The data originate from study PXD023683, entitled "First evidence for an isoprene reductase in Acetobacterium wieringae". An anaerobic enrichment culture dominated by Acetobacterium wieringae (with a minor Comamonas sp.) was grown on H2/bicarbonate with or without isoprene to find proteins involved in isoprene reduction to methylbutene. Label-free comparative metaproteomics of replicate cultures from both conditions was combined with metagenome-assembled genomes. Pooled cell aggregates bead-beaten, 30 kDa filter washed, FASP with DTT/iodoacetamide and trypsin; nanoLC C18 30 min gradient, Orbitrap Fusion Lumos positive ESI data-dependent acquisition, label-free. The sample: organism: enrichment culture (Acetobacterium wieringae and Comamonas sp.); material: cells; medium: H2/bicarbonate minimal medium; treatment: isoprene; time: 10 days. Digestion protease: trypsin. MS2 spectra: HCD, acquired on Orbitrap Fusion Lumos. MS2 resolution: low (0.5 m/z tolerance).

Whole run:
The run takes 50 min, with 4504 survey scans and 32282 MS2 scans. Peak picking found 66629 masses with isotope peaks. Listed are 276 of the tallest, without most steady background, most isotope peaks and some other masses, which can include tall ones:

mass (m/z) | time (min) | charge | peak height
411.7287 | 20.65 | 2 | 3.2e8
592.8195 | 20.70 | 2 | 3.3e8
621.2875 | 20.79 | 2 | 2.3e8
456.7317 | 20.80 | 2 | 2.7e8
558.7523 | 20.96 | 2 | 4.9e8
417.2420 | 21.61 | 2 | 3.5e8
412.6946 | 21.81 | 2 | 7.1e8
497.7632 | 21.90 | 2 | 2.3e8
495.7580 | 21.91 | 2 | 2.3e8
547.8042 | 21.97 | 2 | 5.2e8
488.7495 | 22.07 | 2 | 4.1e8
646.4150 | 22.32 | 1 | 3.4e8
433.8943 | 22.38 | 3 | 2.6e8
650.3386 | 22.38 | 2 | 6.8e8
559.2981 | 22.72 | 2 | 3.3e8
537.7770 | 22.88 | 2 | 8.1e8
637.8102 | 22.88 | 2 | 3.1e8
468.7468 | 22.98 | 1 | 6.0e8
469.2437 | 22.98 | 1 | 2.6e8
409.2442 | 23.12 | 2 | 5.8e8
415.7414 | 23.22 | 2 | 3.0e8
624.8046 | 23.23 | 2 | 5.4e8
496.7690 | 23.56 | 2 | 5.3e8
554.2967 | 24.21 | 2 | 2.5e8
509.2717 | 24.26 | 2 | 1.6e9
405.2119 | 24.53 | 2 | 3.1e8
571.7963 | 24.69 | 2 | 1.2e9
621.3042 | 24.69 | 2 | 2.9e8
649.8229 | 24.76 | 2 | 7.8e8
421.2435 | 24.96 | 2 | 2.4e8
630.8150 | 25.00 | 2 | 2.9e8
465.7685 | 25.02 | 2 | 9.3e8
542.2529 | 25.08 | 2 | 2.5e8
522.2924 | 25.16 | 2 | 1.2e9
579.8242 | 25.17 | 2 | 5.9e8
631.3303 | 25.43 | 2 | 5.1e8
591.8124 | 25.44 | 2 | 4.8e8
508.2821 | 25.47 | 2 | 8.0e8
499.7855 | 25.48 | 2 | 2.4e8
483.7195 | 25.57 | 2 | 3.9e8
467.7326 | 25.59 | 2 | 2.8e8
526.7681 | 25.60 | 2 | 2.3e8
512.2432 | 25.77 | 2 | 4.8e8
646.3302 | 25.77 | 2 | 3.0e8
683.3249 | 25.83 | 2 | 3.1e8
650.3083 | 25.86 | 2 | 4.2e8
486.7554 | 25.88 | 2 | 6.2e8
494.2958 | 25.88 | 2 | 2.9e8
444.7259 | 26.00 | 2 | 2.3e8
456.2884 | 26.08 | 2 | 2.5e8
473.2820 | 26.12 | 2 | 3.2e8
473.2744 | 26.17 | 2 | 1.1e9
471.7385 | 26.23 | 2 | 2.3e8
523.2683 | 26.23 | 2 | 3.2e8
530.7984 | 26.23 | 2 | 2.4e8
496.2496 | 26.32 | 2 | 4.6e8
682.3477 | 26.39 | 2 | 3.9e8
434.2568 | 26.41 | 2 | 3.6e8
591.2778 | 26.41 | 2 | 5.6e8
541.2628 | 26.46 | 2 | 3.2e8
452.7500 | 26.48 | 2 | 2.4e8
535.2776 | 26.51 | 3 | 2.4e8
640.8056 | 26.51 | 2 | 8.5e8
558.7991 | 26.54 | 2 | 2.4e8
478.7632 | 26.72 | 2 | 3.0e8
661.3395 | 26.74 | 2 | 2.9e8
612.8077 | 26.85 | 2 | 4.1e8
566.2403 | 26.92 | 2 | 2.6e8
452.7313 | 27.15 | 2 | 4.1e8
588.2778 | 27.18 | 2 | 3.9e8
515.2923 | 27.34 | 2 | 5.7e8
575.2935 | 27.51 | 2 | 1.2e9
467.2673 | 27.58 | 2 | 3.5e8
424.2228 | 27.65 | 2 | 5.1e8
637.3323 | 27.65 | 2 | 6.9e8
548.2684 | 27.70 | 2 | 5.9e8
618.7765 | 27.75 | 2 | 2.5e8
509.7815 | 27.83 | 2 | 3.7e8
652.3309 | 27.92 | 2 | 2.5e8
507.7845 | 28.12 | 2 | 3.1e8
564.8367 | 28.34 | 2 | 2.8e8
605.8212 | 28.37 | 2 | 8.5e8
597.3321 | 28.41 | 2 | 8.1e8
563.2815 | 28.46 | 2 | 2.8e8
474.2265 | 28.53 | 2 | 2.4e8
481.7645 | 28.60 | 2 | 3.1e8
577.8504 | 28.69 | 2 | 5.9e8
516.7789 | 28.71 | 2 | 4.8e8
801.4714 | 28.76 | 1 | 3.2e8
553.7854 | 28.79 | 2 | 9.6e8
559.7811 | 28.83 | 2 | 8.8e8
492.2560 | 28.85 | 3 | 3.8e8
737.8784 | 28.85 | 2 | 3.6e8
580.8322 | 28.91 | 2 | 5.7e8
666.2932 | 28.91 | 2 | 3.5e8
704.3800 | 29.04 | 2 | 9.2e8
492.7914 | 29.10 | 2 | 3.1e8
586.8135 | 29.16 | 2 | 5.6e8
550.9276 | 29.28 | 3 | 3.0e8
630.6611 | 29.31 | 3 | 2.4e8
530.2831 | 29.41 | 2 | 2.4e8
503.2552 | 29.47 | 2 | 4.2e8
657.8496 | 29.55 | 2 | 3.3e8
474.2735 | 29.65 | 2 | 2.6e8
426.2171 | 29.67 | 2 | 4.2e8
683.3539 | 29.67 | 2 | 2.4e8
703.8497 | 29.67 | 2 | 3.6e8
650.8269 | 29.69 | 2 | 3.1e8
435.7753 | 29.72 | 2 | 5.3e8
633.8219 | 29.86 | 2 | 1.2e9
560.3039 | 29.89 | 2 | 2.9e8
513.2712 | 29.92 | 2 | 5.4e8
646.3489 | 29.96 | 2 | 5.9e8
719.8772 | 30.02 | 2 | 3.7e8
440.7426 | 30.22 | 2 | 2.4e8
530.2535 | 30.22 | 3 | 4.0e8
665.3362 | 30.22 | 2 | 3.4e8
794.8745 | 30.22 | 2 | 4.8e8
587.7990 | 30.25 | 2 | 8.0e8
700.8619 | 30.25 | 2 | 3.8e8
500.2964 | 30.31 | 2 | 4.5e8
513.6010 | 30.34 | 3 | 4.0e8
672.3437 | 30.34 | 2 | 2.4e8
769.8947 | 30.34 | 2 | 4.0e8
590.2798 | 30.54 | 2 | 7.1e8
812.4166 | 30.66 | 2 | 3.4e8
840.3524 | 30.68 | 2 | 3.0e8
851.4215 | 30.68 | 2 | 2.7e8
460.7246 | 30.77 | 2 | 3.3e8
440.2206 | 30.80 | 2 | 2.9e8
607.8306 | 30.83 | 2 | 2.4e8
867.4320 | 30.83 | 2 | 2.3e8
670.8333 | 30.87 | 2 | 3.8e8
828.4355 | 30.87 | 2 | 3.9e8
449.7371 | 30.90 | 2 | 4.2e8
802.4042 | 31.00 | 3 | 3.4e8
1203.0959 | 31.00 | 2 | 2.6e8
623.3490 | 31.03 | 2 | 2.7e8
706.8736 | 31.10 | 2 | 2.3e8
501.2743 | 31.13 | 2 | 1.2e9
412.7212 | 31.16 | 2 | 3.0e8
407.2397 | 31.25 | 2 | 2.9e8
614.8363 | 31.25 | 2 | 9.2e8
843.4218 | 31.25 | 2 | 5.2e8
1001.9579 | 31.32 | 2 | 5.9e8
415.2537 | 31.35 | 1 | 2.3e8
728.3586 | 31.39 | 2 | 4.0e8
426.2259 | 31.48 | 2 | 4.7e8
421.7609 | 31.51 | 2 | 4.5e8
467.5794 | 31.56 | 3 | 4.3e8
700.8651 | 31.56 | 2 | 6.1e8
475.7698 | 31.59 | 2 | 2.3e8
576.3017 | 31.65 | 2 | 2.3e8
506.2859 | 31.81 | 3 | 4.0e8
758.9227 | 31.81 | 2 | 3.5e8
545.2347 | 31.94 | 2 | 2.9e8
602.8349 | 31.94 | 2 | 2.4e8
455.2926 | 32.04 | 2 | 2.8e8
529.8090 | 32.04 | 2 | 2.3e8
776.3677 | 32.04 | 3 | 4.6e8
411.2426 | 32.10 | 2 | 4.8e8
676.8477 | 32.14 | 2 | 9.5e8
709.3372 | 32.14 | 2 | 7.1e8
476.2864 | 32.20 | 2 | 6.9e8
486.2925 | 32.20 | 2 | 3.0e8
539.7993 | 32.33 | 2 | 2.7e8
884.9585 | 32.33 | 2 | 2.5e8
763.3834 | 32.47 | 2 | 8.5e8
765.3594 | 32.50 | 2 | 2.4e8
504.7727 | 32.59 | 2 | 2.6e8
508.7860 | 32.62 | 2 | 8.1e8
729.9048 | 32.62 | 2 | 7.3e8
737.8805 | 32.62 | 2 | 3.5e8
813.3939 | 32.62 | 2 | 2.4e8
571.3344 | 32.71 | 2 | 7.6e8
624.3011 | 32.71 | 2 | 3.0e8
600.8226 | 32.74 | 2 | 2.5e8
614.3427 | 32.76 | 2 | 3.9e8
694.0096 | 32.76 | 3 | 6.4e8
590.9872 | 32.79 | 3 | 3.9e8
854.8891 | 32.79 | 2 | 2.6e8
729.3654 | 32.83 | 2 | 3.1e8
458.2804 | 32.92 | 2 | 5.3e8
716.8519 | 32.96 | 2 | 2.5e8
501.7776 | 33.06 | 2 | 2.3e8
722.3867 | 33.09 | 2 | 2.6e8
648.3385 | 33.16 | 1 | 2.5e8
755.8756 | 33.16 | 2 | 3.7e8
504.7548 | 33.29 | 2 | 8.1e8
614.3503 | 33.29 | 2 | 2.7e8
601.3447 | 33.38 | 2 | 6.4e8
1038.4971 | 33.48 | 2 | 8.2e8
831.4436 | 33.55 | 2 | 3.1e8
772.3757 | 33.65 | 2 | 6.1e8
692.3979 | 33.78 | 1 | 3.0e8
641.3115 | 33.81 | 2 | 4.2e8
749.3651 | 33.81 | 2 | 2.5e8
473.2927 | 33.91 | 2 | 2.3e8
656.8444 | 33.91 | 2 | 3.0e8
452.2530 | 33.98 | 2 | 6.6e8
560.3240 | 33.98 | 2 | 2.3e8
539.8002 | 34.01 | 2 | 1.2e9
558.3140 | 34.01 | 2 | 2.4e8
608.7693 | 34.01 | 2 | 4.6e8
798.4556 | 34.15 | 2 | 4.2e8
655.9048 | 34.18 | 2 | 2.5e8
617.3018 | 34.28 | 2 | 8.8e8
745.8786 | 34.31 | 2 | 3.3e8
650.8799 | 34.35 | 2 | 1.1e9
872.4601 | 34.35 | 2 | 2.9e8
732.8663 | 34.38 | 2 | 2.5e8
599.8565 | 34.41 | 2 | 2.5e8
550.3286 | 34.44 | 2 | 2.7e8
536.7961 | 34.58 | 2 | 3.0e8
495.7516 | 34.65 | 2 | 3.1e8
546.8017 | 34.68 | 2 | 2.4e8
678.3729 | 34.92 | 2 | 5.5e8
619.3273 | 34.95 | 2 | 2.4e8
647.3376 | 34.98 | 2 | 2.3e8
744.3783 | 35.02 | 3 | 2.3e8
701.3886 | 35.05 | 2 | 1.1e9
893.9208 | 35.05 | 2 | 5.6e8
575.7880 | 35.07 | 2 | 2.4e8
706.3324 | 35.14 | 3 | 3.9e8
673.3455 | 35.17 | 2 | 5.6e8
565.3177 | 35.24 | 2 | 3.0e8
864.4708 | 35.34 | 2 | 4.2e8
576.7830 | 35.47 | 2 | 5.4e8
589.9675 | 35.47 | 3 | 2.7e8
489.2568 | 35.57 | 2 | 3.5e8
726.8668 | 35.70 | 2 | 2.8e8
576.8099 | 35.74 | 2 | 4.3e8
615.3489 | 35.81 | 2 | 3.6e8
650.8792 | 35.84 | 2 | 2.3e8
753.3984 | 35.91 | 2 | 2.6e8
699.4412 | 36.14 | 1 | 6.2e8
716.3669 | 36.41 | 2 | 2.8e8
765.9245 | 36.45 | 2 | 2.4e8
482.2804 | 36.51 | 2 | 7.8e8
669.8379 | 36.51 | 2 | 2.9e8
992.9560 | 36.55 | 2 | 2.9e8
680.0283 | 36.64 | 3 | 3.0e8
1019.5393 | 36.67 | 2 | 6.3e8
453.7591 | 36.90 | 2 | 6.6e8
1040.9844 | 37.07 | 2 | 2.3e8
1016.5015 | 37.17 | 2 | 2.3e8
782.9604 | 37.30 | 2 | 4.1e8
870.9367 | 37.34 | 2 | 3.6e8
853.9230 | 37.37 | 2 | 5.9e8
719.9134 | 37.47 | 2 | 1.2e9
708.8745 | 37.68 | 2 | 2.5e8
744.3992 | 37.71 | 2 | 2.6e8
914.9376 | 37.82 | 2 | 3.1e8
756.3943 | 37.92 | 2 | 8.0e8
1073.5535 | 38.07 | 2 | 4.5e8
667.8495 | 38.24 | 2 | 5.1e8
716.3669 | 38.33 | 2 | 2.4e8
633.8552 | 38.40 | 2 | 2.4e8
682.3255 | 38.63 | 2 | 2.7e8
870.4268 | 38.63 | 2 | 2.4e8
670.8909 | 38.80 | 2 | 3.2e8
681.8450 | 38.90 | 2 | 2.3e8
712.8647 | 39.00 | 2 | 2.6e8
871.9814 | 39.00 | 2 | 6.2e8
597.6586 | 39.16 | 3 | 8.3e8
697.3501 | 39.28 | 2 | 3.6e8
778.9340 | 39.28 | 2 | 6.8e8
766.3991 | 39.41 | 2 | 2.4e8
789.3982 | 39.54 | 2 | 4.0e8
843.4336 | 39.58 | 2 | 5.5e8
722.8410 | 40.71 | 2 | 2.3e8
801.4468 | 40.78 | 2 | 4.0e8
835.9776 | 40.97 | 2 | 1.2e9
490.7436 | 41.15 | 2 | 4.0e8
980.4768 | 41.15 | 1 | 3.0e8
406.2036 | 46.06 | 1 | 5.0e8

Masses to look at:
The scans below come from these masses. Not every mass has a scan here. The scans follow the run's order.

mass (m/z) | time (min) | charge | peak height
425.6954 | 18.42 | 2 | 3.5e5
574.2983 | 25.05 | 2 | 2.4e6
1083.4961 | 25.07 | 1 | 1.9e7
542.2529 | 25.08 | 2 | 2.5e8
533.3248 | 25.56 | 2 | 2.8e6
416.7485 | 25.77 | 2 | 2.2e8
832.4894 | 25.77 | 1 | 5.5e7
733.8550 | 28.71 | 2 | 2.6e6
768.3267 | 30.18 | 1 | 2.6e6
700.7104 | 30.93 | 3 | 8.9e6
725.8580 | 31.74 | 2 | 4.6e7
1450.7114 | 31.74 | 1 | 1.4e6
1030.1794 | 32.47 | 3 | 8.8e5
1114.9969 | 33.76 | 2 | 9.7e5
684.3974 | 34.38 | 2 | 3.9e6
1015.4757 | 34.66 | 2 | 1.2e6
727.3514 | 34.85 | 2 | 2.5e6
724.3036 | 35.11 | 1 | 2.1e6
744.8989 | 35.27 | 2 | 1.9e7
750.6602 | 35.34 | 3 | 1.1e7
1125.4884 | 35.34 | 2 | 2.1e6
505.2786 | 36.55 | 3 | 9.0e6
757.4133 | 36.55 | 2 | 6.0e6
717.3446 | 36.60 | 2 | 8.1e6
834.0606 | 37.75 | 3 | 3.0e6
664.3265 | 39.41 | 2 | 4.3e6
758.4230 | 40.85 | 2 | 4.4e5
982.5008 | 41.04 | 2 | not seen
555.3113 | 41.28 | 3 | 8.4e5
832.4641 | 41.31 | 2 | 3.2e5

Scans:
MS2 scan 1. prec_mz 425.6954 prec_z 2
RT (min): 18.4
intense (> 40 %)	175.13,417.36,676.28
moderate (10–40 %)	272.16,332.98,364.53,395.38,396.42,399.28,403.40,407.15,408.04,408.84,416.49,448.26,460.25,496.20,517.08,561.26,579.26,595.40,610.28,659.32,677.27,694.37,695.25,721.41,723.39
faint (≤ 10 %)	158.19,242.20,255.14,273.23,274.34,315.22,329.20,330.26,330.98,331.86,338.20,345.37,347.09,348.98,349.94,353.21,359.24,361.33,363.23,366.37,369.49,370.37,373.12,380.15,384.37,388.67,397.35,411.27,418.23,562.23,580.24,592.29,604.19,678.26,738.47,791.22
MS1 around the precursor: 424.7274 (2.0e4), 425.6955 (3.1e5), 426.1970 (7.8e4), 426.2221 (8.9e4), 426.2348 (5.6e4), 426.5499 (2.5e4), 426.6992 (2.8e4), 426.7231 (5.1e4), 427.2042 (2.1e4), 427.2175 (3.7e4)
Peaks accounted for:
175.13: y(1) +R
448.26: y(4) +GTD
579.26: y(5) +M
694.37: y(6) +D
272.16: b(2) +RD
460.25: b(4) +MG
561.26: b(5) +T
676.28: b(6) +D
158.19: y(1)-NH3
255.14: b(2)-NH3
659.32: b(6)-NH3
580.24: y(5) M+1
695.25: y(6) M+1
Putative peptide: RDMGTDR (0.99)

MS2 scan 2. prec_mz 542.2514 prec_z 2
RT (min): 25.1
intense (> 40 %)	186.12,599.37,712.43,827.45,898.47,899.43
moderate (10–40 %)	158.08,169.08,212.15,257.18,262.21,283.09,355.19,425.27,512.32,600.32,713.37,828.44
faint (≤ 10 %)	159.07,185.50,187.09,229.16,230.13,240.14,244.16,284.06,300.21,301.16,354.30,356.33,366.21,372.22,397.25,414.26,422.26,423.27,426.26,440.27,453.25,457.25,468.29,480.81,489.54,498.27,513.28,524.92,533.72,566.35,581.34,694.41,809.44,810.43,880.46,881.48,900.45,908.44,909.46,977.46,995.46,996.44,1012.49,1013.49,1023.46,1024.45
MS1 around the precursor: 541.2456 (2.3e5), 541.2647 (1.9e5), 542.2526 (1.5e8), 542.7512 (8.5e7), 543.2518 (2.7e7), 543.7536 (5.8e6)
Peaks accounted for:
262.21: y(2) +DK
425.27: y(3) +Y
512.32: y(4) +S
599.37: y(5) +S
300.21: y(5)++
712.43: y(6) +L
827.45: y(7) +D
414.26: y(7)++
898.47: y(8) +A
1012.49: y(9) +N
186.12: b(2) +AN
257.18: b(3) +A
372.22: b(4) +D
244.16: y(2)-H2O
581.34: y(5)-H2O
694.41: y(6)-H2O
809.44: y(7)-H2O
880.46: y(8)-H2O
995.46: y(9)-NH3
169.08: b(2)-NH3
240.14: b(3)-NH3
354.30: b(4)-H2O
355.19: b(4)-NH3
468.29: b(5)-NH3
158.08: a(2)
229.16: a(3)
356.33: b(4)-NH3 M+1
426.26: y(3) M+1
513.28: y(4) M+1
600.32: y(5) M+1
713.37: y(6) M+1
828.44: y(7) M+1
899.43: y(8) M+1
996.44: y(9)-NH3 M+1
1013.49: y(9) M+1
Putative peptide: ANADLSSYDK (0.99)

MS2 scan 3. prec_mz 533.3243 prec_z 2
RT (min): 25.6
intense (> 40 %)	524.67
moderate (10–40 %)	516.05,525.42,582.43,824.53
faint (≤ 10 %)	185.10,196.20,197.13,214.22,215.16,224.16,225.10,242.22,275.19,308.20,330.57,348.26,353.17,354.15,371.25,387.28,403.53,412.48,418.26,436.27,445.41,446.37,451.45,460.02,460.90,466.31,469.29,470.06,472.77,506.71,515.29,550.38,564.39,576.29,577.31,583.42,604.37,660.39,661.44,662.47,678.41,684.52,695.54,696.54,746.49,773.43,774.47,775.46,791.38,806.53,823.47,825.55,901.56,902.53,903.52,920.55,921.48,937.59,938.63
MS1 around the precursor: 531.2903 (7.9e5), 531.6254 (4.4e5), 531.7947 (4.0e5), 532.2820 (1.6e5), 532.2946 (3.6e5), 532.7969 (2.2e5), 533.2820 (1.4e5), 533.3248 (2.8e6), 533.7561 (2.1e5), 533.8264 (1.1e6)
Peaks accounted for:
275.19: y(2) +KK
445.41: y(4) +GL
582.43: y(5) +H
695.54: y(6) +I
348.26: y(6)++
824.53: y(7) +E
937.59: y(8) +L
242.22: b(2) +QL
371.25: b(3) +E
678.41: b(6) +IHG
806.53: y(7)-H2O
224.16: b(2)-H2O
225.10: b(2)-NH3
353.17: b(3)-H2O
354.15: b(3)-NH3
604.37: b(5)-NH3
660.39: b(6)-H2O
661.44: b(6)-NH3
773.43: b(7)-H2O
774.47: b(7)-NH3
901.56: b(8)-H2O
902.53: b(8)-NH3
214.22: a(2)
524.67: p-H2O++
446.37: y(4) M+1
583.42: y(5) M+1
662.47: b(6)-NH3 M+1
696.54: y(6) M+1
775.46: b(7)-NH3 M+1
825.55: y(7) M+1
903.52: b(8)-NH3 M+1
938.63: y(8) M+1
Putative peptide: QLEIHGLKK (0.99)

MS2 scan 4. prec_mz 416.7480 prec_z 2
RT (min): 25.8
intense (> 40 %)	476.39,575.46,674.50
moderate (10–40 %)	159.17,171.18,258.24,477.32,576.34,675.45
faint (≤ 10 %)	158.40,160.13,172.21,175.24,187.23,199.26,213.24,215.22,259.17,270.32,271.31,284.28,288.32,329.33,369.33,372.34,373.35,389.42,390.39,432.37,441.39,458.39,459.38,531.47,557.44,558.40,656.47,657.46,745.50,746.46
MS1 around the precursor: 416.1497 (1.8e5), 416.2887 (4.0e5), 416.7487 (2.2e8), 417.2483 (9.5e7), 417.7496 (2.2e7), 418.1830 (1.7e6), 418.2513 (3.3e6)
Peaks accounted for:
175.24: y(1) +R
288.32: y(2) +I
389.42: y(3) +T
476.39: y(4) +S
575.46: y(5) +V
674.50: y(6) +V
745.50: y(7) +A
159.17: b(2) +SA
258.24: b(3) +V
270.32: y(2)-H2O
271.31: y(2)-NH3
372.34: y(3)-NH3
459.38: y(4)-NH3
557.44: y(5)-H2O
390.39: y(3) M+1
477.32: y(4) M+1
576.34: y(5) M+1
675.45: y(6) M+1
746.46: y(7) M+1
Putative peptide: SAVVSTIR (0.99)

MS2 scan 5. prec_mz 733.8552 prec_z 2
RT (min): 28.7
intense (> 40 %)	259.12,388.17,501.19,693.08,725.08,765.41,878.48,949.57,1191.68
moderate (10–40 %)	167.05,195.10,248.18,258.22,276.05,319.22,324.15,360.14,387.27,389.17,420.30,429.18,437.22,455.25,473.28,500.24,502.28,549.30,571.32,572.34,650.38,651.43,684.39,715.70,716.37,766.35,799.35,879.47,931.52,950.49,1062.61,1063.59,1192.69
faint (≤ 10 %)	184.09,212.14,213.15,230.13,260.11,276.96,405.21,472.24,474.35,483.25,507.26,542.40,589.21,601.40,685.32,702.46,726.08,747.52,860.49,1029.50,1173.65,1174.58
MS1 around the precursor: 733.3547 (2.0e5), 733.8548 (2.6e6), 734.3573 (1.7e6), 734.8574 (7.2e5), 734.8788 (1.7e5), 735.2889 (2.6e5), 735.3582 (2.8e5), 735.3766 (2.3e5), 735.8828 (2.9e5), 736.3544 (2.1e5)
Peaks accounted for:
319.22: y(3) +ATK
420.30: y(4) +T
549.30: y(5) +E
650.38: y(6) +T
765.41: y(7) +D
878.48: y(8) +I
949.57: y(9) +A
1062.61: y(10) +L
1191.68: y(11) +E
276.05: b(2) +QM[Oxidation]
405.21: b(3) +E
589.21: b(5) +LA
702.46: b(6) +I
230.13: y(2)-H2O
747.52: y(7)-H2O
860.49: y(8)-H2O
931.52: y(9)-H2O
1173.65: y(11)-H2O
258.22: b(2)-H2O
259.12: b(2)-NH3
387.27: b(3)-H2O
388.17: b(3)-NH3
500.24: b(4)-H2O
501.19: b(4)-NH3
571.32: b(5)-H2O
572.34: b(5)-NH3
684.39: b(6)-H2O
799.35: b(7)-H2O
1029.50: b(9)-H2O
248.18: y(2) or a(2)
725.08: p-H2O++
389.17: b(3)-NH3 M+1
502.28: b(4)-NH3 M+1
651.43: y(6) M+1
766.35: y(7) M+1
879.47: y(8) M+1
950.49: y(9) M+1
1063.59: y(10) M+1
1192.69: y(11) M+1
Putative peptide: QM[Oxidation]ELAIDTETATK (0.99)

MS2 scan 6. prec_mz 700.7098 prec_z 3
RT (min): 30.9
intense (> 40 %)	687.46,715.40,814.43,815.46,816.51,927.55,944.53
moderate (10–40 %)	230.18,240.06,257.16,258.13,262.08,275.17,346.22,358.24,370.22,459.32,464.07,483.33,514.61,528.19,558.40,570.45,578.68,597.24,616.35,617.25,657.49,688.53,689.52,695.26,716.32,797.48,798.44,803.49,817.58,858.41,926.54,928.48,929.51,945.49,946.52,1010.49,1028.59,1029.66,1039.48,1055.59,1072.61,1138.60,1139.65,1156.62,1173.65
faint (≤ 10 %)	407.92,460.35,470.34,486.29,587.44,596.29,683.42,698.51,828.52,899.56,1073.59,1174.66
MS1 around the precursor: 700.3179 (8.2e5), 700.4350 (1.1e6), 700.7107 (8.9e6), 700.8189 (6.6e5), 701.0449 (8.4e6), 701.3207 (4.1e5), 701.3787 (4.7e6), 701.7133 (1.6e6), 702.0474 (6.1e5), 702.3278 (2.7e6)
Peaks accounted for:
275.17: y(2) +QK
346.22: y(3) +A
459.32: y(4) +L
558.40: y(5) +V
687.46: y(6) +E
816.51: y(7) +E
944.53: y(8) +Q
1072.61: y(9) +Q
1173.65: y(10) +T
587.44: y(10)++
230.18: b(2) +KT
616.35: b(5) +EQE
715.40: b(6) +V
358.24: b(6)++
814.43: b(7) +V
407.92: b(7)++
927.55: b(8) +L
1028.59: b(9) +T
1156.62: b(10) +Q
257.16: y(2)-H2O
926.54: y(8)-H2O
1055.59: y(9)-NH3
797.48: b(7)-NH3
1138.60: b(10)-H2O
899.56: a(8)
798.44: y(7)-H2O or y(14)-H2O++
460.35: y(4) M+1
617.25: b(5) M+1
688.53: y(6) M+1
716.32: b(6) M+1
815.46: b(7) M+1
817.58: y(7) M+1
928.48: b(8) M+1
945.49: y(8) M+1
1029.66: b(9) M+1
1073.59: y(9) M+1
1139.65: b(10)-H2O M+1
1174.66: y(10) M+1
Putative peptide: KTEQEVVLTQQEEVLAQK (0.99)

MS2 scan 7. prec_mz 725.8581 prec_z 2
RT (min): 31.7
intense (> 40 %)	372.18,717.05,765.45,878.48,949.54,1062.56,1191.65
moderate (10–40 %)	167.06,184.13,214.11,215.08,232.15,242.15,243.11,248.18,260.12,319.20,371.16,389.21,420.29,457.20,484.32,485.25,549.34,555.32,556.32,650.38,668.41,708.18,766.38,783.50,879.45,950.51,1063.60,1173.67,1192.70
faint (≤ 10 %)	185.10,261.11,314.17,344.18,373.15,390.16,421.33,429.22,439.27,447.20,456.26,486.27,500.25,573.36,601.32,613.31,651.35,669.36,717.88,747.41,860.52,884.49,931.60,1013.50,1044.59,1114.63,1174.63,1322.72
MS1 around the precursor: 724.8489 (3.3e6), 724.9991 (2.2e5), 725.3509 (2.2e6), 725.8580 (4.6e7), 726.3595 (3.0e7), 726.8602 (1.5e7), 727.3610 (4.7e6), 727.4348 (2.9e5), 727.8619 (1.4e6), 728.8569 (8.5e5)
Compared with scan 5, the neutral mass is about 15.99 Da lighter. Recurring here: that scan's y(4), y(5), y(6), y(7), y(8), y(9), y(10) and y(11). Shifted by that mass: that scan's b(2) to 260.12, b(3) to 389.21, b(5) to 573.36.
Peaks accounted for:
248.18: y(2) +TK
319.20: y(3) +A
420.29: y(4) +T
549.34: y(5) +E
650.38: y(6) +T
765.45: y(7) +D
878.48: y(8) +I
949.54: y(9) +A
1062.56: y(10) +L
1191.65: y(11) +E
1322.72: y(12) +M
260.12: b(2) +QM
389.21: b(3) +E
573.36: b(5) +LA
747.41: y(7)-H2O
860.52: y(8)-H2O
931.60: y(9)-H2O
1044.59: y(10)-H2O
1173.67: y(11)-H2O
242.15: b(2)-H2O
243.11: b(2)-NH3
371.16: b(3)-H2O
372.18: b(3)-NH3
484.32: b(4)-H2O
485.25: b(4)-NH3
555.32: b(5)-H2O
556.32: b(5)-NH3
668.41: b(6)-H2O
783.50: b(7)-H2O
884.49: b(8)-H2O
1013.50: b(9)-H2O
1114.63: b(10)-H2O
232.15: a(2)
717.05: p-H2O++
373.15: b(3)-NH3 M+1
390.16: b(3) M+1
421.33: y(4) M+1
486.27: b(4)-NH3 M+1
651.35: y(6) M+1
766.38: y(7) M+1
879.45: y(8) M+1
950.51: y(9) M+1
1063.60: y(10) M+1
1192.70: y(11) M+1
Putative peptide: QMELAIDTETATK (0.99)

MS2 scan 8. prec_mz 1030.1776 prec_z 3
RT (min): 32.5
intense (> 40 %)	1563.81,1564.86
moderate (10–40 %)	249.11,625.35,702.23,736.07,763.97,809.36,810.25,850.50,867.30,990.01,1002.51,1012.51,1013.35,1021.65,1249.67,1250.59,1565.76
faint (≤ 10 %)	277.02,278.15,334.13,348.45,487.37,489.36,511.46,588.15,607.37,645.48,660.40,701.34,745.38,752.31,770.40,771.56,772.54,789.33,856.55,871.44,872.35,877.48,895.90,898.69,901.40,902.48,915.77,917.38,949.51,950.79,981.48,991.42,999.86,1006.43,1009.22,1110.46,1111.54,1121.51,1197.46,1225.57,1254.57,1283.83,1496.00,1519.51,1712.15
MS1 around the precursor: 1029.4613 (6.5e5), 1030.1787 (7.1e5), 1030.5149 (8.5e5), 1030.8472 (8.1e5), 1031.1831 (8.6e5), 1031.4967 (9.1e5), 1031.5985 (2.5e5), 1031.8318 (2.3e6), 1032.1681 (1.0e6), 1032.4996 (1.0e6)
Peaks accounted for: none
Putative peptide: unidentified

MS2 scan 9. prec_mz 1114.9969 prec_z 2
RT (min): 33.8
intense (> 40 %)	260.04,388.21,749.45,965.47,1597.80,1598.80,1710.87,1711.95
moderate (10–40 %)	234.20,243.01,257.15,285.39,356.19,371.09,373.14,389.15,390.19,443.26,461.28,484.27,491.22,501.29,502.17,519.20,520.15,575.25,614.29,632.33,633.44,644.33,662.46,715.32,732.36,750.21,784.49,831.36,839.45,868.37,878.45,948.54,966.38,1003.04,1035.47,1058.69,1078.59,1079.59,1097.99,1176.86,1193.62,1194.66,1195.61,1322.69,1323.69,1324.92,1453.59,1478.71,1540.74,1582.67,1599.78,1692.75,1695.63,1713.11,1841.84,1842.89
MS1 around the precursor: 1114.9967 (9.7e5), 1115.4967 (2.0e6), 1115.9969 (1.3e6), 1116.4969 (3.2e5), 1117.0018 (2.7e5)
Peaks accounted for:
234.20: y(2) +SK
461.28: y(4) +NI
575.25: y(5) +N
662.46: y(6) +S
749.45: y(7) +S
878.45: y(8) +E
965.47: y(9) +S
1078.59: y(10) +I
1193.62: y(11) +D
1322.69: y(12) +E
1453.59: y(13) +M
1540.74: y(14) +S
1597.80: y(15) +G
1710.87: y(16) +L
1841.84: y(17) +M
260.04: b(2) +MQ
388.21: b(3) +Q
519.20: b(4) +M
632.33: b(5) +L
443.26: y(4)-H2O
644.33: y(6)-H2O
732.36: y(7)-NH3
948.54: y(9)-NH3
1692.75: y(16)-H2O
243.01: b(2)-NH3
371.09: b(3)-NH3
501.29: b(4)-H2O
614.29: b(5)-H2O
491.22: a(4)
389.15: b(3) M+1
966.38: y(9) M+1
1079.59: y(10) M+1
1194.66: y(11) M+1
1323.69: y(12) M+1
1598.80: y(15) M+1
1711.95: y(16) M+1
1842.89: y(17) M+1
Putative peptide: MQQMLGSMEDISESSNNISK (0.99)

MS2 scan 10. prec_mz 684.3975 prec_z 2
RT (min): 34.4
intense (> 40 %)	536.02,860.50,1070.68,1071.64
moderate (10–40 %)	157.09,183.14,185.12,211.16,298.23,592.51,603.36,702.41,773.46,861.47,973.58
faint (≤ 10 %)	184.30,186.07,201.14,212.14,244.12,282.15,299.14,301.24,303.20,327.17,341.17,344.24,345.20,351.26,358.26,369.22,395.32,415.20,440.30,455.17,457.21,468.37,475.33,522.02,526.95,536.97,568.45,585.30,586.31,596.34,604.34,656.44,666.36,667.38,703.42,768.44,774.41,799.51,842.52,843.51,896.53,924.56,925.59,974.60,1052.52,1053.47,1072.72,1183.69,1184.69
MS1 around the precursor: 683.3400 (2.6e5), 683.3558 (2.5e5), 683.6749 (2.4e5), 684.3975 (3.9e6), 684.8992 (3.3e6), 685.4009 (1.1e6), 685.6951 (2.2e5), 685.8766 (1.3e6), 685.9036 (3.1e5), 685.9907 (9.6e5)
Peaks accounted for:
303.20: y(3) +GVK
475.33: y(5) +GD
603.36: y(6) +Q
702.41: y(7) +V
773.46: y(8) +A
860.50: y(9) +S
973.58: y(10) +I
1070.68: y(11) +P
536.02: y(11)++
1183.69: y(12) +I
592.51: y(12)++
185.12: b(2) +AI
298.23: b(3) +I
395.32: b(4) +P
666.36: b(7) +ISA
457.21: y(5)-H2O
585.30: y(6)-H2O
586.31: y(6)-NH3
842.52: y(9)-H2O
1052.52: y(11)-H2O
526.95: y(11)-H2O++
157.09: a(2)
604.34: y(6) M+1
703.42: y(7) M+1
774.41: y(8) M+1
861.47: y(9) M+1
974.60: y(10) M+1
1071.64: y(11) M+1
1184.69: y(12) M+1
Putative peptide: AIIPISAVQGDGVK (0.99)

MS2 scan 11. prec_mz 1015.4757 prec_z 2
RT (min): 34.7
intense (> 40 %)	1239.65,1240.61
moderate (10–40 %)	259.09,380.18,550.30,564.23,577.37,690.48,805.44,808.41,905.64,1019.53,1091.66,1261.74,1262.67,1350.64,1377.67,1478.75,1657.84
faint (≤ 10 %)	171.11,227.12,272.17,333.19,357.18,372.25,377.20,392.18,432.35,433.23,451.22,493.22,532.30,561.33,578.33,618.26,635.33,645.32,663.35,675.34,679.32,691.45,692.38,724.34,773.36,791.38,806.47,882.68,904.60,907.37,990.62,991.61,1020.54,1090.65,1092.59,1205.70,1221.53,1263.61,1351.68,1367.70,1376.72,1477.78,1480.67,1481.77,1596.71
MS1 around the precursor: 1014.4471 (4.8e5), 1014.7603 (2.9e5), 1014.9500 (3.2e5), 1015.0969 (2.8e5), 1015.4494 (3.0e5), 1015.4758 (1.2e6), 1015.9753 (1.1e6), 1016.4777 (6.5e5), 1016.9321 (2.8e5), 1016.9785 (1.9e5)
Peaks accounted for:
333.19: y(3) +ADK
432.35: y(4) +V
561.33: y(5) +E
724.34: y(6) +Y
882.68: y(8) +SA
1239.65: y(11) +PEM
1367.70: y(12) +Q
1480.67: y(13) +L
171.11: b(2) +VA
272.17: b(3) +T
550.30: b(5) +YD
663.35: b(6) +L
791.38: b(7) +Q
1221.53: y(11)-H2O
1350.64: y(12)-NH3
675.34: y(12)-H2O++
532.30: b(5)-H2O
645.32: b(6)-H2O
773.36: b(7)-H2O
635.33: a(6)
1240.61: y(11) M+1
1351.68: y(12)-NH3 M+1
1481.77: y(13) M+1
Putative peptide: VATYDLQPEMSAYEVADK (0.99)

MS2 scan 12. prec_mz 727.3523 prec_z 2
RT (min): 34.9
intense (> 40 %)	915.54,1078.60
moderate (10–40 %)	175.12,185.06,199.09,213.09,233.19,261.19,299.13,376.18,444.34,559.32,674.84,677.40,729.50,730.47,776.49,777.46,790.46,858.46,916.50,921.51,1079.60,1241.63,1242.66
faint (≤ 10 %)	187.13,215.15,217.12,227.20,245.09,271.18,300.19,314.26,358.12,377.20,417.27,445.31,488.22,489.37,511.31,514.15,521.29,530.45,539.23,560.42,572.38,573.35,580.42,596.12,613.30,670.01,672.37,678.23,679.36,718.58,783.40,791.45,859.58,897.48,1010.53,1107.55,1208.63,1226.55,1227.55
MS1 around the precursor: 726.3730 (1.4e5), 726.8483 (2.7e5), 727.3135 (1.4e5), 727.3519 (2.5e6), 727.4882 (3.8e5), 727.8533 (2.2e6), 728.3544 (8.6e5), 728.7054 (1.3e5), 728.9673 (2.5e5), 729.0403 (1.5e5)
Peaks accounted for:
175.12: y(1) +R
444.34: y(4) +GVI
559.32: y(5) +D
672.37: y(6) +L
729.50: y(7) +G
858.46: y(8) +E
915.54: y(9) +G
1078.60: y(10) +Y
1241.63: y(11) +Y
670.01: y(12)++ +P
213.09: b(2) +DP
376.18: b(3) +Y
539.23: b(4) +Y
596.12: b(5) +G
1010.53: b(9)
271.18: y(2)-NH3
897.48: y(9)-H2O
358.12: b(3)-H2O
521.29: b(4)-H2O
185.06: a(2)
511.31: a(4)
718.58: p-H2O++
377.20: b(3) M+1
445.31: y(4) M+1
560.42: y(5) M+1
730.47: y(7) M+1
859.58: y(8) M+1
916.50: y(9) M+1
1079.60: y(10) M+1
1242.66: y(11) M+1
Putative peptide: DPYYGEGLDGVIR (0.99)

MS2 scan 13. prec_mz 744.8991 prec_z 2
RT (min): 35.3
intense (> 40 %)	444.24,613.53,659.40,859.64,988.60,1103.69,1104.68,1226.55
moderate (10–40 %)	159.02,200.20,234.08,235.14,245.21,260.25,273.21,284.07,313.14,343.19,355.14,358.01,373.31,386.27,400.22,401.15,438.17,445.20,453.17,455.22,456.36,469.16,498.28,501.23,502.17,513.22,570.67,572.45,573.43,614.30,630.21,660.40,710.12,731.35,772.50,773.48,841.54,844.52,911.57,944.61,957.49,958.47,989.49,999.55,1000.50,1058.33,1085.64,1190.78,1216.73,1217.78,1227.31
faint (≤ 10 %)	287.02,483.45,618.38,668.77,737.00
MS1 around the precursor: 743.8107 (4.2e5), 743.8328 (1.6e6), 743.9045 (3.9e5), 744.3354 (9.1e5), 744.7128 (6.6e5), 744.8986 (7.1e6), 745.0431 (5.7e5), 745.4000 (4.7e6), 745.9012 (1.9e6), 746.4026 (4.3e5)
Peaks accounted for:
260.25: y(2) +LK
373.31: y(3) +L
444.24: y(4) +A
572.45: y(6) +GA
659.40: y(7) +S
772.50: y(8) +L
859.64: y(9) +S
988.60: y(10) +E
1103.69: y(11) +D
1216.73: y(12) +L
159.02: b(2) +SA
273.21: b(3) +N
386.27: b(4) +L
501.23: b(5) +D
630.21: b(6) +E
841.54: y(9)-H2O
1085.64: y(11)-H2O
957.49: b(10)-NH3
245.21: a(3)
445.20: y(4) M+1
773.48: y(8) M+1
989.49: y(10) M+1
1104.68: y(11) M+1
1217.78: y(12) M+1
Putative peptide: SANLDESLSGAALLK (0.99)

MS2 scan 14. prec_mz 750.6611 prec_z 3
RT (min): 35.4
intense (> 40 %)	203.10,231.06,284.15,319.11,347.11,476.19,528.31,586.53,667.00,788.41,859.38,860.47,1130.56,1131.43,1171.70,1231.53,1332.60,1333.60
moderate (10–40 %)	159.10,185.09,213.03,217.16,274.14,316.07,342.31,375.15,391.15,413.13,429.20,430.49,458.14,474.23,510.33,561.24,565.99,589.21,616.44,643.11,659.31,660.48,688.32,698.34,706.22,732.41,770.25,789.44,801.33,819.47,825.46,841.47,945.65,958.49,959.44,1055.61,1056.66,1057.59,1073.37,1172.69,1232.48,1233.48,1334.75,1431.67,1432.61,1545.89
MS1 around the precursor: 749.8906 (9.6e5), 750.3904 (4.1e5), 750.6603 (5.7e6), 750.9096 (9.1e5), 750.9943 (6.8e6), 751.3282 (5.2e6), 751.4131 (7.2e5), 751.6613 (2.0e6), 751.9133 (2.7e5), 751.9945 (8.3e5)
Peaks accounted for:
284.15: y(2) +HK
528.31: y(4) +ED
659.31: y(5) +M
788.41: y(6) +E
859.38: y(7) +A
430.49: y(7)++
958.49: y(8) +V
1073.37: y(9) +D
1130.56: y(10) +G
565.99: y(10)++
1231.53: y(11) +T
616.44: y(11)++
1332.60: y(12) +T
667.00: y(12)++
1431.67: y(13) +V
231.06: b(2) +TE
391.15: b(3) +C[Carbamidomethyl]
706.22: b(5) +WE
819.47: b(6) +L
561.24: b(9)++ +VTT
589.21: b(10)++ +G
770.25: y(6)-H2O
841.47: y(7)-H2O
213.03: b(2)-H2O
688.32: b(5)-H2O
801.33: b(6)-H2O
203.10: a(2)
159.10: imm. W
789.44: y(6) M+1
959.44: y(8) M+1
1131.43: y(10) M+1
1232.48: y(11) M+1
1333.60: y(12) M+1
1432.61: y(13) M+1
Putative peptide: TEC[Carbamidomethyl]WELVTTGDVAEMEDHK (0.99)

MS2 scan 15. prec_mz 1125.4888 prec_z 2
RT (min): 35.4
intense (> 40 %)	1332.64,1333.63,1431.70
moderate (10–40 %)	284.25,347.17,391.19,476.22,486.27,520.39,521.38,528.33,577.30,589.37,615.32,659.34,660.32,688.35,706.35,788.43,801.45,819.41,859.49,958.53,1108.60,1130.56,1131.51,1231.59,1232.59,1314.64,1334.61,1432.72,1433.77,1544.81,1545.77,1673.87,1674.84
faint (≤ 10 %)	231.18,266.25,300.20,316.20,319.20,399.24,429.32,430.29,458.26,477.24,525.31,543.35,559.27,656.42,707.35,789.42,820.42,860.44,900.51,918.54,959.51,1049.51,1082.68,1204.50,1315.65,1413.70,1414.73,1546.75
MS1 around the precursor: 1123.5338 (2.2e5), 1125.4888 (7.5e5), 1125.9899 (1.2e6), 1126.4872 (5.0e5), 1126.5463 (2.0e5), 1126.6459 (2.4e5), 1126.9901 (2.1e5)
The same neutral mass as scan 14, at another charge and at about the same time. Shared peaks include scan 14's y(5), y(6), y(7), y(8), y(10), y(11), y(12) and y(13).
Peaks accounted for:
284.25: y(2) +HK
399.24: y(3) +D
528.33: y(4) +E
659.34: y(5) +M
788.43: y(6) +E
859.49: y(7) +A
958.53: y(8) +V
1130.56: y(10) +GD
1231.59: y(11) +T
1332.64: y(12) +T
1431.70: y(13) +V
1544.81: y(14) +L
1673.87: y(15) +E
231.18: b(2) +TE
391.19: b(3) +C[Carbamidomethyl]
577.30: b(4) +W
706.35: b(5) +E
819.41: b(6) +L
918.54: b(7) +V
266.25: y(2)-H2O
1314.64: y(12)-H2O
1413.70: y(13)-H2O
559.27: b(4)-H2O
688.35: b(5)-H2O
801.45: b(6)-H2O
900.51: b(7)-H2O
707.35: b(5) M+1
789.42: y(6) M+1
820.42: b(6) M+1
860.44: y(7) M+1
959.51: y(8) M+1
1131.51: y(10) M+1
1232.59: y(11) M+1
1333.63: y(12) M+1
1432.72: y(13) M+1
1545.77: y(14) M+1
1674.84: y(15) M+1
Putative peptide: TEC[Carbamidomethyl]WELVTTGDVAEMEDHK (0.99)

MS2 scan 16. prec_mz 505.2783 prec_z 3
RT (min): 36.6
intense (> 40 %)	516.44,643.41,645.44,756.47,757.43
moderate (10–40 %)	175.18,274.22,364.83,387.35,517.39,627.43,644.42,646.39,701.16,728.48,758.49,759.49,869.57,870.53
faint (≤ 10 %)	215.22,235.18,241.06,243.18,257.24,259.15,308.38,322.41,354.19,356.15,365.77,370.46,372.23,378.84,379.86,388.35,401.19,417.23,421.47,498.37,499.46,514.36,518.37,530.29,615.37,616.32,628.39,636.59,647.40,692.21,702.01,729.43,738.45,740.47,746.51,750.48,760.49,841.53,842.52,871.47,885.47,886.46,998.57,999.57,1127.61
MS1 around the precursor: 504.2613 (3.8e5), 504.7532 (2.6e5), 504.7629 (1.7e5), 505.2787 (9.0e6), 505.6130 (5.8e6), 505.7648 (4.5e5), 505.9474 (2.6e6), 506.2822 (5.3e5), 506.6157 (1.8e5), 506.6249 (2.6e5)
Peaks accounted for:
175.18: y(1) +R
274.22: y(2) +V
387.35: y(3) +L
516.44: y(4) +E
645.44: y(5) +E
636.59: y(10)++
701.16: y(11)++ +E
243.18: b(2) +IE
514.36: b(4) +RD
643.41: b(5) +E
756.47: b(6) +L
378.84: b(6)++
869.57: b(7) +L
998.57: b(8) +E
1127.61: b(9) +E
257.24: y(2)-NH3
498.37: y(4)-H2O
740.47: y(6)-H2O
738.45: b(6)-H2O
215.22: a(2)
615.37: a(5)
728.48: a(6)
841.53: a(7)
627.43: y(5)-H2O or y(10)-H2O++
388.35: y(3) M+1
517.39: y(4) M+1
644.42: b(5) M+1
646.39: y(5) M+1
757.43: b(6) M+1
870.53: b(7) M+1
999.57: b(8) M+1
Putative peptide: IERDELLEELVR (0.99)

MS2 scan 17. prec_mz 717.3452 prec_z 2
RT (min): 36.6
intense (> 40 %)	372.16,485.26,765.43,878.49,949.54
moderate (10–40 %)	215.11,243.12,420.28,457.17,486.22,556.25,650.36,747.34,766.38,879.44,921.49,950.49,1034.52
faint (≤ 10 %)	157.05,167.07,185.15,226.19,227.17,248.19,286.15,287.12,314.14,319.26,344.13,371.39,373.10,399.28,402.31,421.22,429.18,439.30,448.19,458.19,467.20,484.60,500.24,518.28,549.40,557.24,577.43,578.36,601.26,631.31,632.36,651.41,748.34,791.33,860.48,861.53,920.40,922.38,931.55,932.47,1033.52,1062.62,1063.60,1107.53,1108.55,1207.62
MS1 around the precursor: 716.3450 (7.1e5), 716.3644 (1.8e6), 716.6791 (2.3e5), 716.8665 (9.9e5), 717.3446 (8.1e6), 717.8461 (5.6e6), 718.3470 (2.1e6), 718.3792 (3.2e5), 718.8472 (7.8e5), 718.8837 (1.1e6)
Compared with scan 7, the neutral mass is about 17.03 Da lighter. Recurring here: scan 7's y(3), y(4), y(5), y(6), y(7), y(8), y(9) and y(10). Moved by the same mass: that scan's b(2) to 243.12, b(3) to 372.16, b(5) to 556.25.
Peaks accounted for:
248.19: y(2) +TK
319.26: y(3) +A
420.28: y(4) +T
549.40: y(5) +E
650.36: y(6) +T
765.43: y(7) +D
878.49: y(8) +I
949.54: y(9) +A
1062.62: y(10) +L
243.12: b(2) +[Gln->pyro-Glu]-QM
372.16: b(3) +E
485.26: b(4) +L
556.25: b(5) +A
402.31: y(4)-H2O
632.36: y(6)-H2O
747.34: y(7)-H2O
860.48: y(8)-H2O
931.55: y(9)-H2O
226.19: b(2)-NH3
467.20: b(4)-H2O
215.11: a(2)
344.13: a(3)
457.17: a(4)
373.10: b(3) M+1
421.22: y(4) M+1
486.22: b(4) M+1
557.24: b(5) M+1
879.44: y(8) M+1
950.49: y(9) M+1
1063.60: y(10) M+1
Putative peptide: [Gln->pyro-Glu]-QMELAIDTETATK (0.99)

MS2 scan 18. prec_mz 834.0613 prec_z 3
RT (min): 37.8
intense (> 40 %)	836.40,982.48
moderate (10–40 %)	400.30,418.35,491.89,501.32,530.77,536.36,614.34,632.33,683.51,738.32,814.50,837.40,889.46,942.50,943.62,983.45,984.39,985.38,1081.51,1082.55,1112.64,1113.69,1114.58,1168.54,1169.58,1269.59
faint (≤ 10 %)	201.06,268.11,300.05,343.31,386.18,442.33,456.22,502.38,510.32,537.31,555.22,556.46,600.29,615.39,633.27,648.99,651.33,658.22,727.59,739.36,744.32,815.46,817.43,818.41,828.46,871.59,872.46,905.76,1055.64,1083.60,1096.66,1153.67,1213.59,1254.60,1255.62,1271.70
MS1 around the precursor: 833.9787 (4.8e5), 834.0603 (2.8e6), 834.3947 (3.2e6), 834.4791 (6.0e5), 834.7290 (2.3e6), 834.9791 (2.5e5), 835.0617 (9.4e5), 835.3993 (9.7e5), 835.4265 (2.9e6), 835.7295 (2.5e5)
Peaks accounted for:
536.36: y(4)
651.33: y(5) +D
738.32: y(6) +S
418.35: y(7)++ +P
982.48: y(8) +F
491.89: y(8)++
1081.51: y(9) +V
1168.54: y(10) +S
1269.59: y(11) +T
501.32: b(5)
632.33: b(6) +M
889.46: b(9) +GAE
817.43: y(7)-H2O
614.34: b(6)-H2O
1213.59: b(13)-H2O
1112.64: b(12)-H2O or b(22)++
828.46: p-H2O+++
502.38: b(5) M+1
537.31: y(4) M+1
739.36: y(6) M+1
983.45: y(8) M+1
1082.55: y(9) M+1
1169.58: y(10) M+1
Putative peptide: ATITNMGAELGATTSVFPSDEMTR (0.90)

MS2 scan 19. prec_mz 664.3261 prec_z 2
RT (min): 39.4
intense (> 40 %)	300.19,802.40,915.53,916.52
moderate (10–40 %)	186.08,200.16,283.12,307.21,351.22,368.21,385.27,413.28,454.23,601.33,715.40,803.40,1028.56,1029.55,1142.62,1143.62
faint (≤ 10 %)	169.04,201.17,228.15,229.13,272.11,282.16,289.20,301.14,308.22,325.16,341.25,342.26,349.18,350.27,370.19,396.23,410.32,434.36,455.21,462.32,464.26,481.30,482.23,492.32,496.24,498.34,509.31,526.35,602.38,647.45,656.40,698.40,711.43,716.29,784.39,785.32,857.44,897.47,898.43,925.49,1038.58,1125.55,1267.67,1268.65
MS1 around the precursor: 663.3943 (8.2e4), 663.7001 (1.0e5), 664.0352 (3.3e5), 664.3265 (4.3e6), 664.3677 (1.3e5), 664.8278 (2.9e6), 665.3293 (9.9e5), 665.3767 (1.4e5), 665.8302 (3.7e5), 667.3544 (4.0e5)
Peaks accounted for:
307.21: y(2) +C[Carbamidomethyl]K
454.23: y(3) +F
601.33: y(4) +F
715.40: y(5) +N
802.40: y(6) +S
915.53: y(7) +L
1028.56: y(8) +L
1142.62: y(9) +N
186.08: b(2) +AN
300.19: b(3) +N
413.28: b(4) +L
526.35: b(5) +L
289.20: y(2)-H2O
698.40: y(5)-NH3
784.39: y(6)-H2O
785.32: y(6)-NH3
897.47: y(7)-H2O
898.43: y(7)-NH3
1125.55: y(9)-NH3
169.04: b(2)-NH3
282.16: b(3)-H2O
283.12: b(3)-NH3
396.23: b(4)-NH3
509.31: b(5)-NH3
857.44: b(8)-NH3
272.11: a(3)
385.27: a(4)
498.34: a(5)
455.21: y(3) M+1
602.38: y(4) M+1
716.29: y(5) M+1
803.40: y(6) M+1
916.52: y(7) M+1
1029.55: y(8) M+1
1143.62: y(9) M+1
Putative peptide: ANNLLSNFFC[Carbamidomethyl]K (0.99)

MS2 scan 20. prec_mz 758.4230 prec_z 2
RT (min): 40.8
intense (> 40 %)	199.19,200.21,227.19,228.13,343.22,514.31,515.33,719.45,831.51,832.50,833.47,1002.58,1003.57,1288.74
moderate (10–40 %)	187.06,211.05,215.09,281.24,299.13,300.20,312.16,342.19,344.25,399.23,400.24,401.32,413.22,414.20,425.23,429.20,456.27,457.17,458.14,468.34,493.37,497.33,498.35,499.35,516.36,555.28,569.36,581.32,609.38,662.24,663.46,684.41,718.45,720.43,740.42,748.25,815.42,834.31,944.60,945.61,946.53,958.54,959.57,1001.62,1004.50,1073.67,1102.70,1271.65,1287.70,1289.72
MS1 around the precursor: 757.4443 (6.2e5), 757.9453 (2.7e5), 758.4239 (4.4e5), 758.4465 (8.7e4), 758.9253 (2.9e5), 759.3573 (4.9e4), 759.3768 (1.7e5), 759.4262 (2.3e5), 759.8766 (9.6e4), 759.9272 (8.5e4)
Peaks accounted for:
343.22: y(3) +PVK
456.27: y(4) +I
684.41: y(6) +EV
831.51: y(7) +F
944.60: y(8) +L
1073.67: y(9) +E
1288.74: y(11) +NT
228.13: b(2) +NL
342.19: b(3) +N
832.50: b(7)
1271.65: y(11)-NH3
211.05: b(2)-NH3
425.23: b(4)-H2O
555.28: b(5)-NH3
815.42: b(7)-NH3
200.21: a(2)
833.47: b(7) M+1
945.61: y(8) M+1
1289.72: y(11) M+1
Putative peptide: NLNTELFEVIPVK (0.99)

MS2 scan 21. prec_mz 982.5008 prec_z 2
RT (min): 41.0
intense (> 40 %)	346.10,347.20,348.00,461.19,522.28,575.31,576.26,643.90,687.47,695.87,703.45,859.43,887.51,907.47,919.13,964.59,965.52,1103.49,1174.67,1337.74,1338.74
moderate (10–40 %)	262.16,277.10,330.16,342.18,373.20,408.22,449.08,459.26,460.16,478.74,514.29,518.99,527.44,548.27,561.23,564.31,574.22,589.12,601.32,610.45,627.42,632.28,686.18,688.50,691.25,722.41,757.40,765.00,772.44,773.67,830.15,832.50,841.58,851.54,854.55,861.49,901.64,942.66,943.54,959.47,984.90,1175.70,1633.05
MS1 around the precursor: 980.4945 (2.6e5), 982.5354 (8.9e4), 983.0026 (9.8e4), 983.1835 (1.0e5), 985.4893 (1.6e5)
Peaks accounted for:
347.20: y(3) +N[Deamidated]GR
518.99: y(5) +GD
632.28: y(6) +L
703.45: y(7) +A
887.51: y(9) +AL
1103.49: y(11) +TD
1174.67: y(12) +A
1337.74: y(13) +Y
514.29: b(5)
627.42: b(6) +L
861.49: b(8) +YA
330.16: y(3)-NH3
610.45: b(6)-NH3
772.44: b(7)-H2O
1175.70: y(12) M+1
1338.74: y(13) M+1
Putative peptide: LATDLLYATDALALGDN[Deamidated]GR (0.75)

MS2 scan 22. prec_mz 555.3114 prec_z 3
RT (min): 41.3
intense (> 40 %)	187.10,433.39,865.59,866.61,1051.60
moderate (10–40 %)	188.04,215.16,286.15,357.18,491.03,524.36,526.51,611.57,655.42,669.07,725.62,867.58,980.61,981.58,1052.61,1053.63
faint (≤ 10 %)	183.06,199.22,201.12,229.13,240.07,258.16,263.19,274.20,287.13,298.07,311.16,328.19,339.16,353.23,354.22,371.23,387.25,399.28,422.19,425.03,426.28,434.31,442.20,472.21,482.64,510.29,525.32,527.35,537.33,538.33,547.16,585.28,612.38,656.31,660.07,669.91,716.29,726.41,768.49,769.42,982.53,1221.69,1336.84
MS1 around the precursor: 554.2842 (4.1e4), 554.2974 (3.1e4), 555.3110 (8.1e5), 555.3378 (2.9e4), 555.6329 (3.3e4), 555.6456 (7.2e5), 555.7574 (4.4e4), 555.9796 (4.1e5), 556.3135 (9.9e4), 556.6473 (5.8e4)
Peaks accounted for:
274.20: y(2) +VR
387.25: y(3) +L
524.36: y(4) +H
655.42: y(5) +M
768.49: y(6) +L
865.59: y(7) +P
433.39: y(7)++
980.61: y(8) +D
491.03: y(8)++
1051.60: y(9) +A
526.51: y(9)++
1221.69: y(11) +GI
611.57: y(11)++
1336.84: y(12) +D
669.07: y(12)++
725.62: y(13)++ +I
215.16: b(2) +TI
187.10: a(2)
525.32: y(4) M+1
656.31: y(5) M+1
866.61: y(7) M+1
981.58: y(8) M+1
1052.61: y(9) M+1
Putative peptide: TIIDGIADPLMHLVR (0.99)

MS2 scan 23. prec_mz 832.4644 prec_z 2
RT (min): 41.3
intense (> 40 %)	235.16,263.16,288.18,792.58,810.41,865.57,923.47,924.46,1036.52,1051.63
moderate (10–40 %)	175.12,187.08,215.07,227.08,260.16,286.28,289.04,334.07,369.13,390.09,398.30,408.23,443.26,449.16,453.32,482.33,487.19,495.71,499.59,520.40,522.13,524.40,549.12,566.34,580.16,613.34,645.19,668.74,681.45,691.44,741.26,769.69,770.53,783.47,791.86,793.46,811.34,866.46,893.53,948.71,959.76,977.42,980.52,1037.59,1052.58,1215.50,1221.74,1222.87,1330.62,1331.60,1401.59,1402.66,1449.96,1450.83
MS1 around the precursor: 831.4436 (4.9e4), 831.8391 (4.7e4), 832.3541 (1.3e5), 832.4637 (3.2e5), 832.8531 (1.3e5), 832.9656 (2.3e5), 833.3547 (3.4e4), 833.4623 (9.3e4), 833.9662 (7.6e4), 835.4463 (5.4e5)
The same neutral mass as scan 22, in a different charge state and at about the same time. Recurring here: scan 22's b(2), y(4), y(7), y(8), y(9) and y(11).
Peaks accounted for:
175.12: y(1) +R
524.40: y(4) +HLV
865.57: y(7) +PLM
980.52: y(8) +D
1051.63: y(9) +A
1221.74: y(11) +GI
1449.96: y(13) +ID
215.07: b(2) +TI
443.26: b(4) +ID
613.34: b(6) +GI
482.33: b(5)-H2O
187.08: a(2)
866.46: y(7) M+1
1052.58: y(9) M+1
1222.87: y(11) M+1
1450.83: y(13) M+1
Putative peptide: TIIDGIADPLMHLVR (0.99)

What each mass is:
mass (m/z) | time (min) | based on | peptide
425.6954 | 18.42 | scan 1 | RDMGTDR
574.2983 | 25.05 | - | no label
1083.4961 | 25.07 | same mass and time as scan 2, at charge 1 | ANADLSSYDK
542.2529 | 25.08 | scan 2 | ANADLSSYDK
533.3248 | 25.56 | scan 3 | QLEIHGLKK
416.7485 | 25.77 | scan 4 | SAVVSTIR
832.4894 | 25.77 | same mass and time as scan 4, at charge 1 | SAVVSTIR
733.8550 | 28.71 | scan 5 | QM[Oxidation]ELAIDTETATK
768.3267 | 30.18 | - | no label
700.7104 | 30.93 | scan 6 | KTEQEVVLTQQEEVLAQK
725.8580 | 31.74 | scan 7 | QMELAIDTETATK
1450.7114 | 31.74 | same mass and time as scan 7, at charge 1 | QMELAIDTETATK
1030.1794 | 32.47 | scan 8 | no label
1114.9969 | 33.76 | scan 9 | MQQMLGSMEDISESSNNISK
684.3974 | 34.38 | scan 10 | AIIPISAVQGDGVK
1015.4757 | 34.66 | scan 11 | VATYDLQPEMSAYEVADK
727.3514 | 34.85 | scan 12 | DPYYGEGLDGVIR
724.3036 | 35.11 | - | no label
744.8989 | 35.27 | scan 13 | SANLDESLSGAALLK
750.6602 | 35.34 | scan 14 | TEC[Carbamidomethyl]WELVTTGDVAEMEDHK
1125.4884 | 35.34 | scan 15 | TEC[Carbamidomethyl]WELVTTGDVAEMEDHK
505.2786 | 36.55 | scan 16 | IERDELLEELVR
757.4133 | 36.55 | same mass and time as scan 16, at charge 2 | IERDELLEELVR
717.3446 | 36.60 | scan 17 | [Gln->pyro-Glu]-QMELAIDTETATK
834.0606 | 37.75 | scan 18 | ATITNMGAELGATTSVFPSDEMTR
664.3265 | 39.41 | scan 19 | ANNLLSNFFC[Carbamidomethyl]K
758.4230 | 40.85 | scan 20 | NLNTELFEVIPVK
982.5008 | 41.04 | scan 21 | LATDLLYATDALALGDN[Deamidated]GR (uncertain)
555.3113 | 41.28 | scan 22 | TIIDGIADPLMHLVR
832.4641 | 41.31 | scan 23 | TIIDGIADPLMHLVR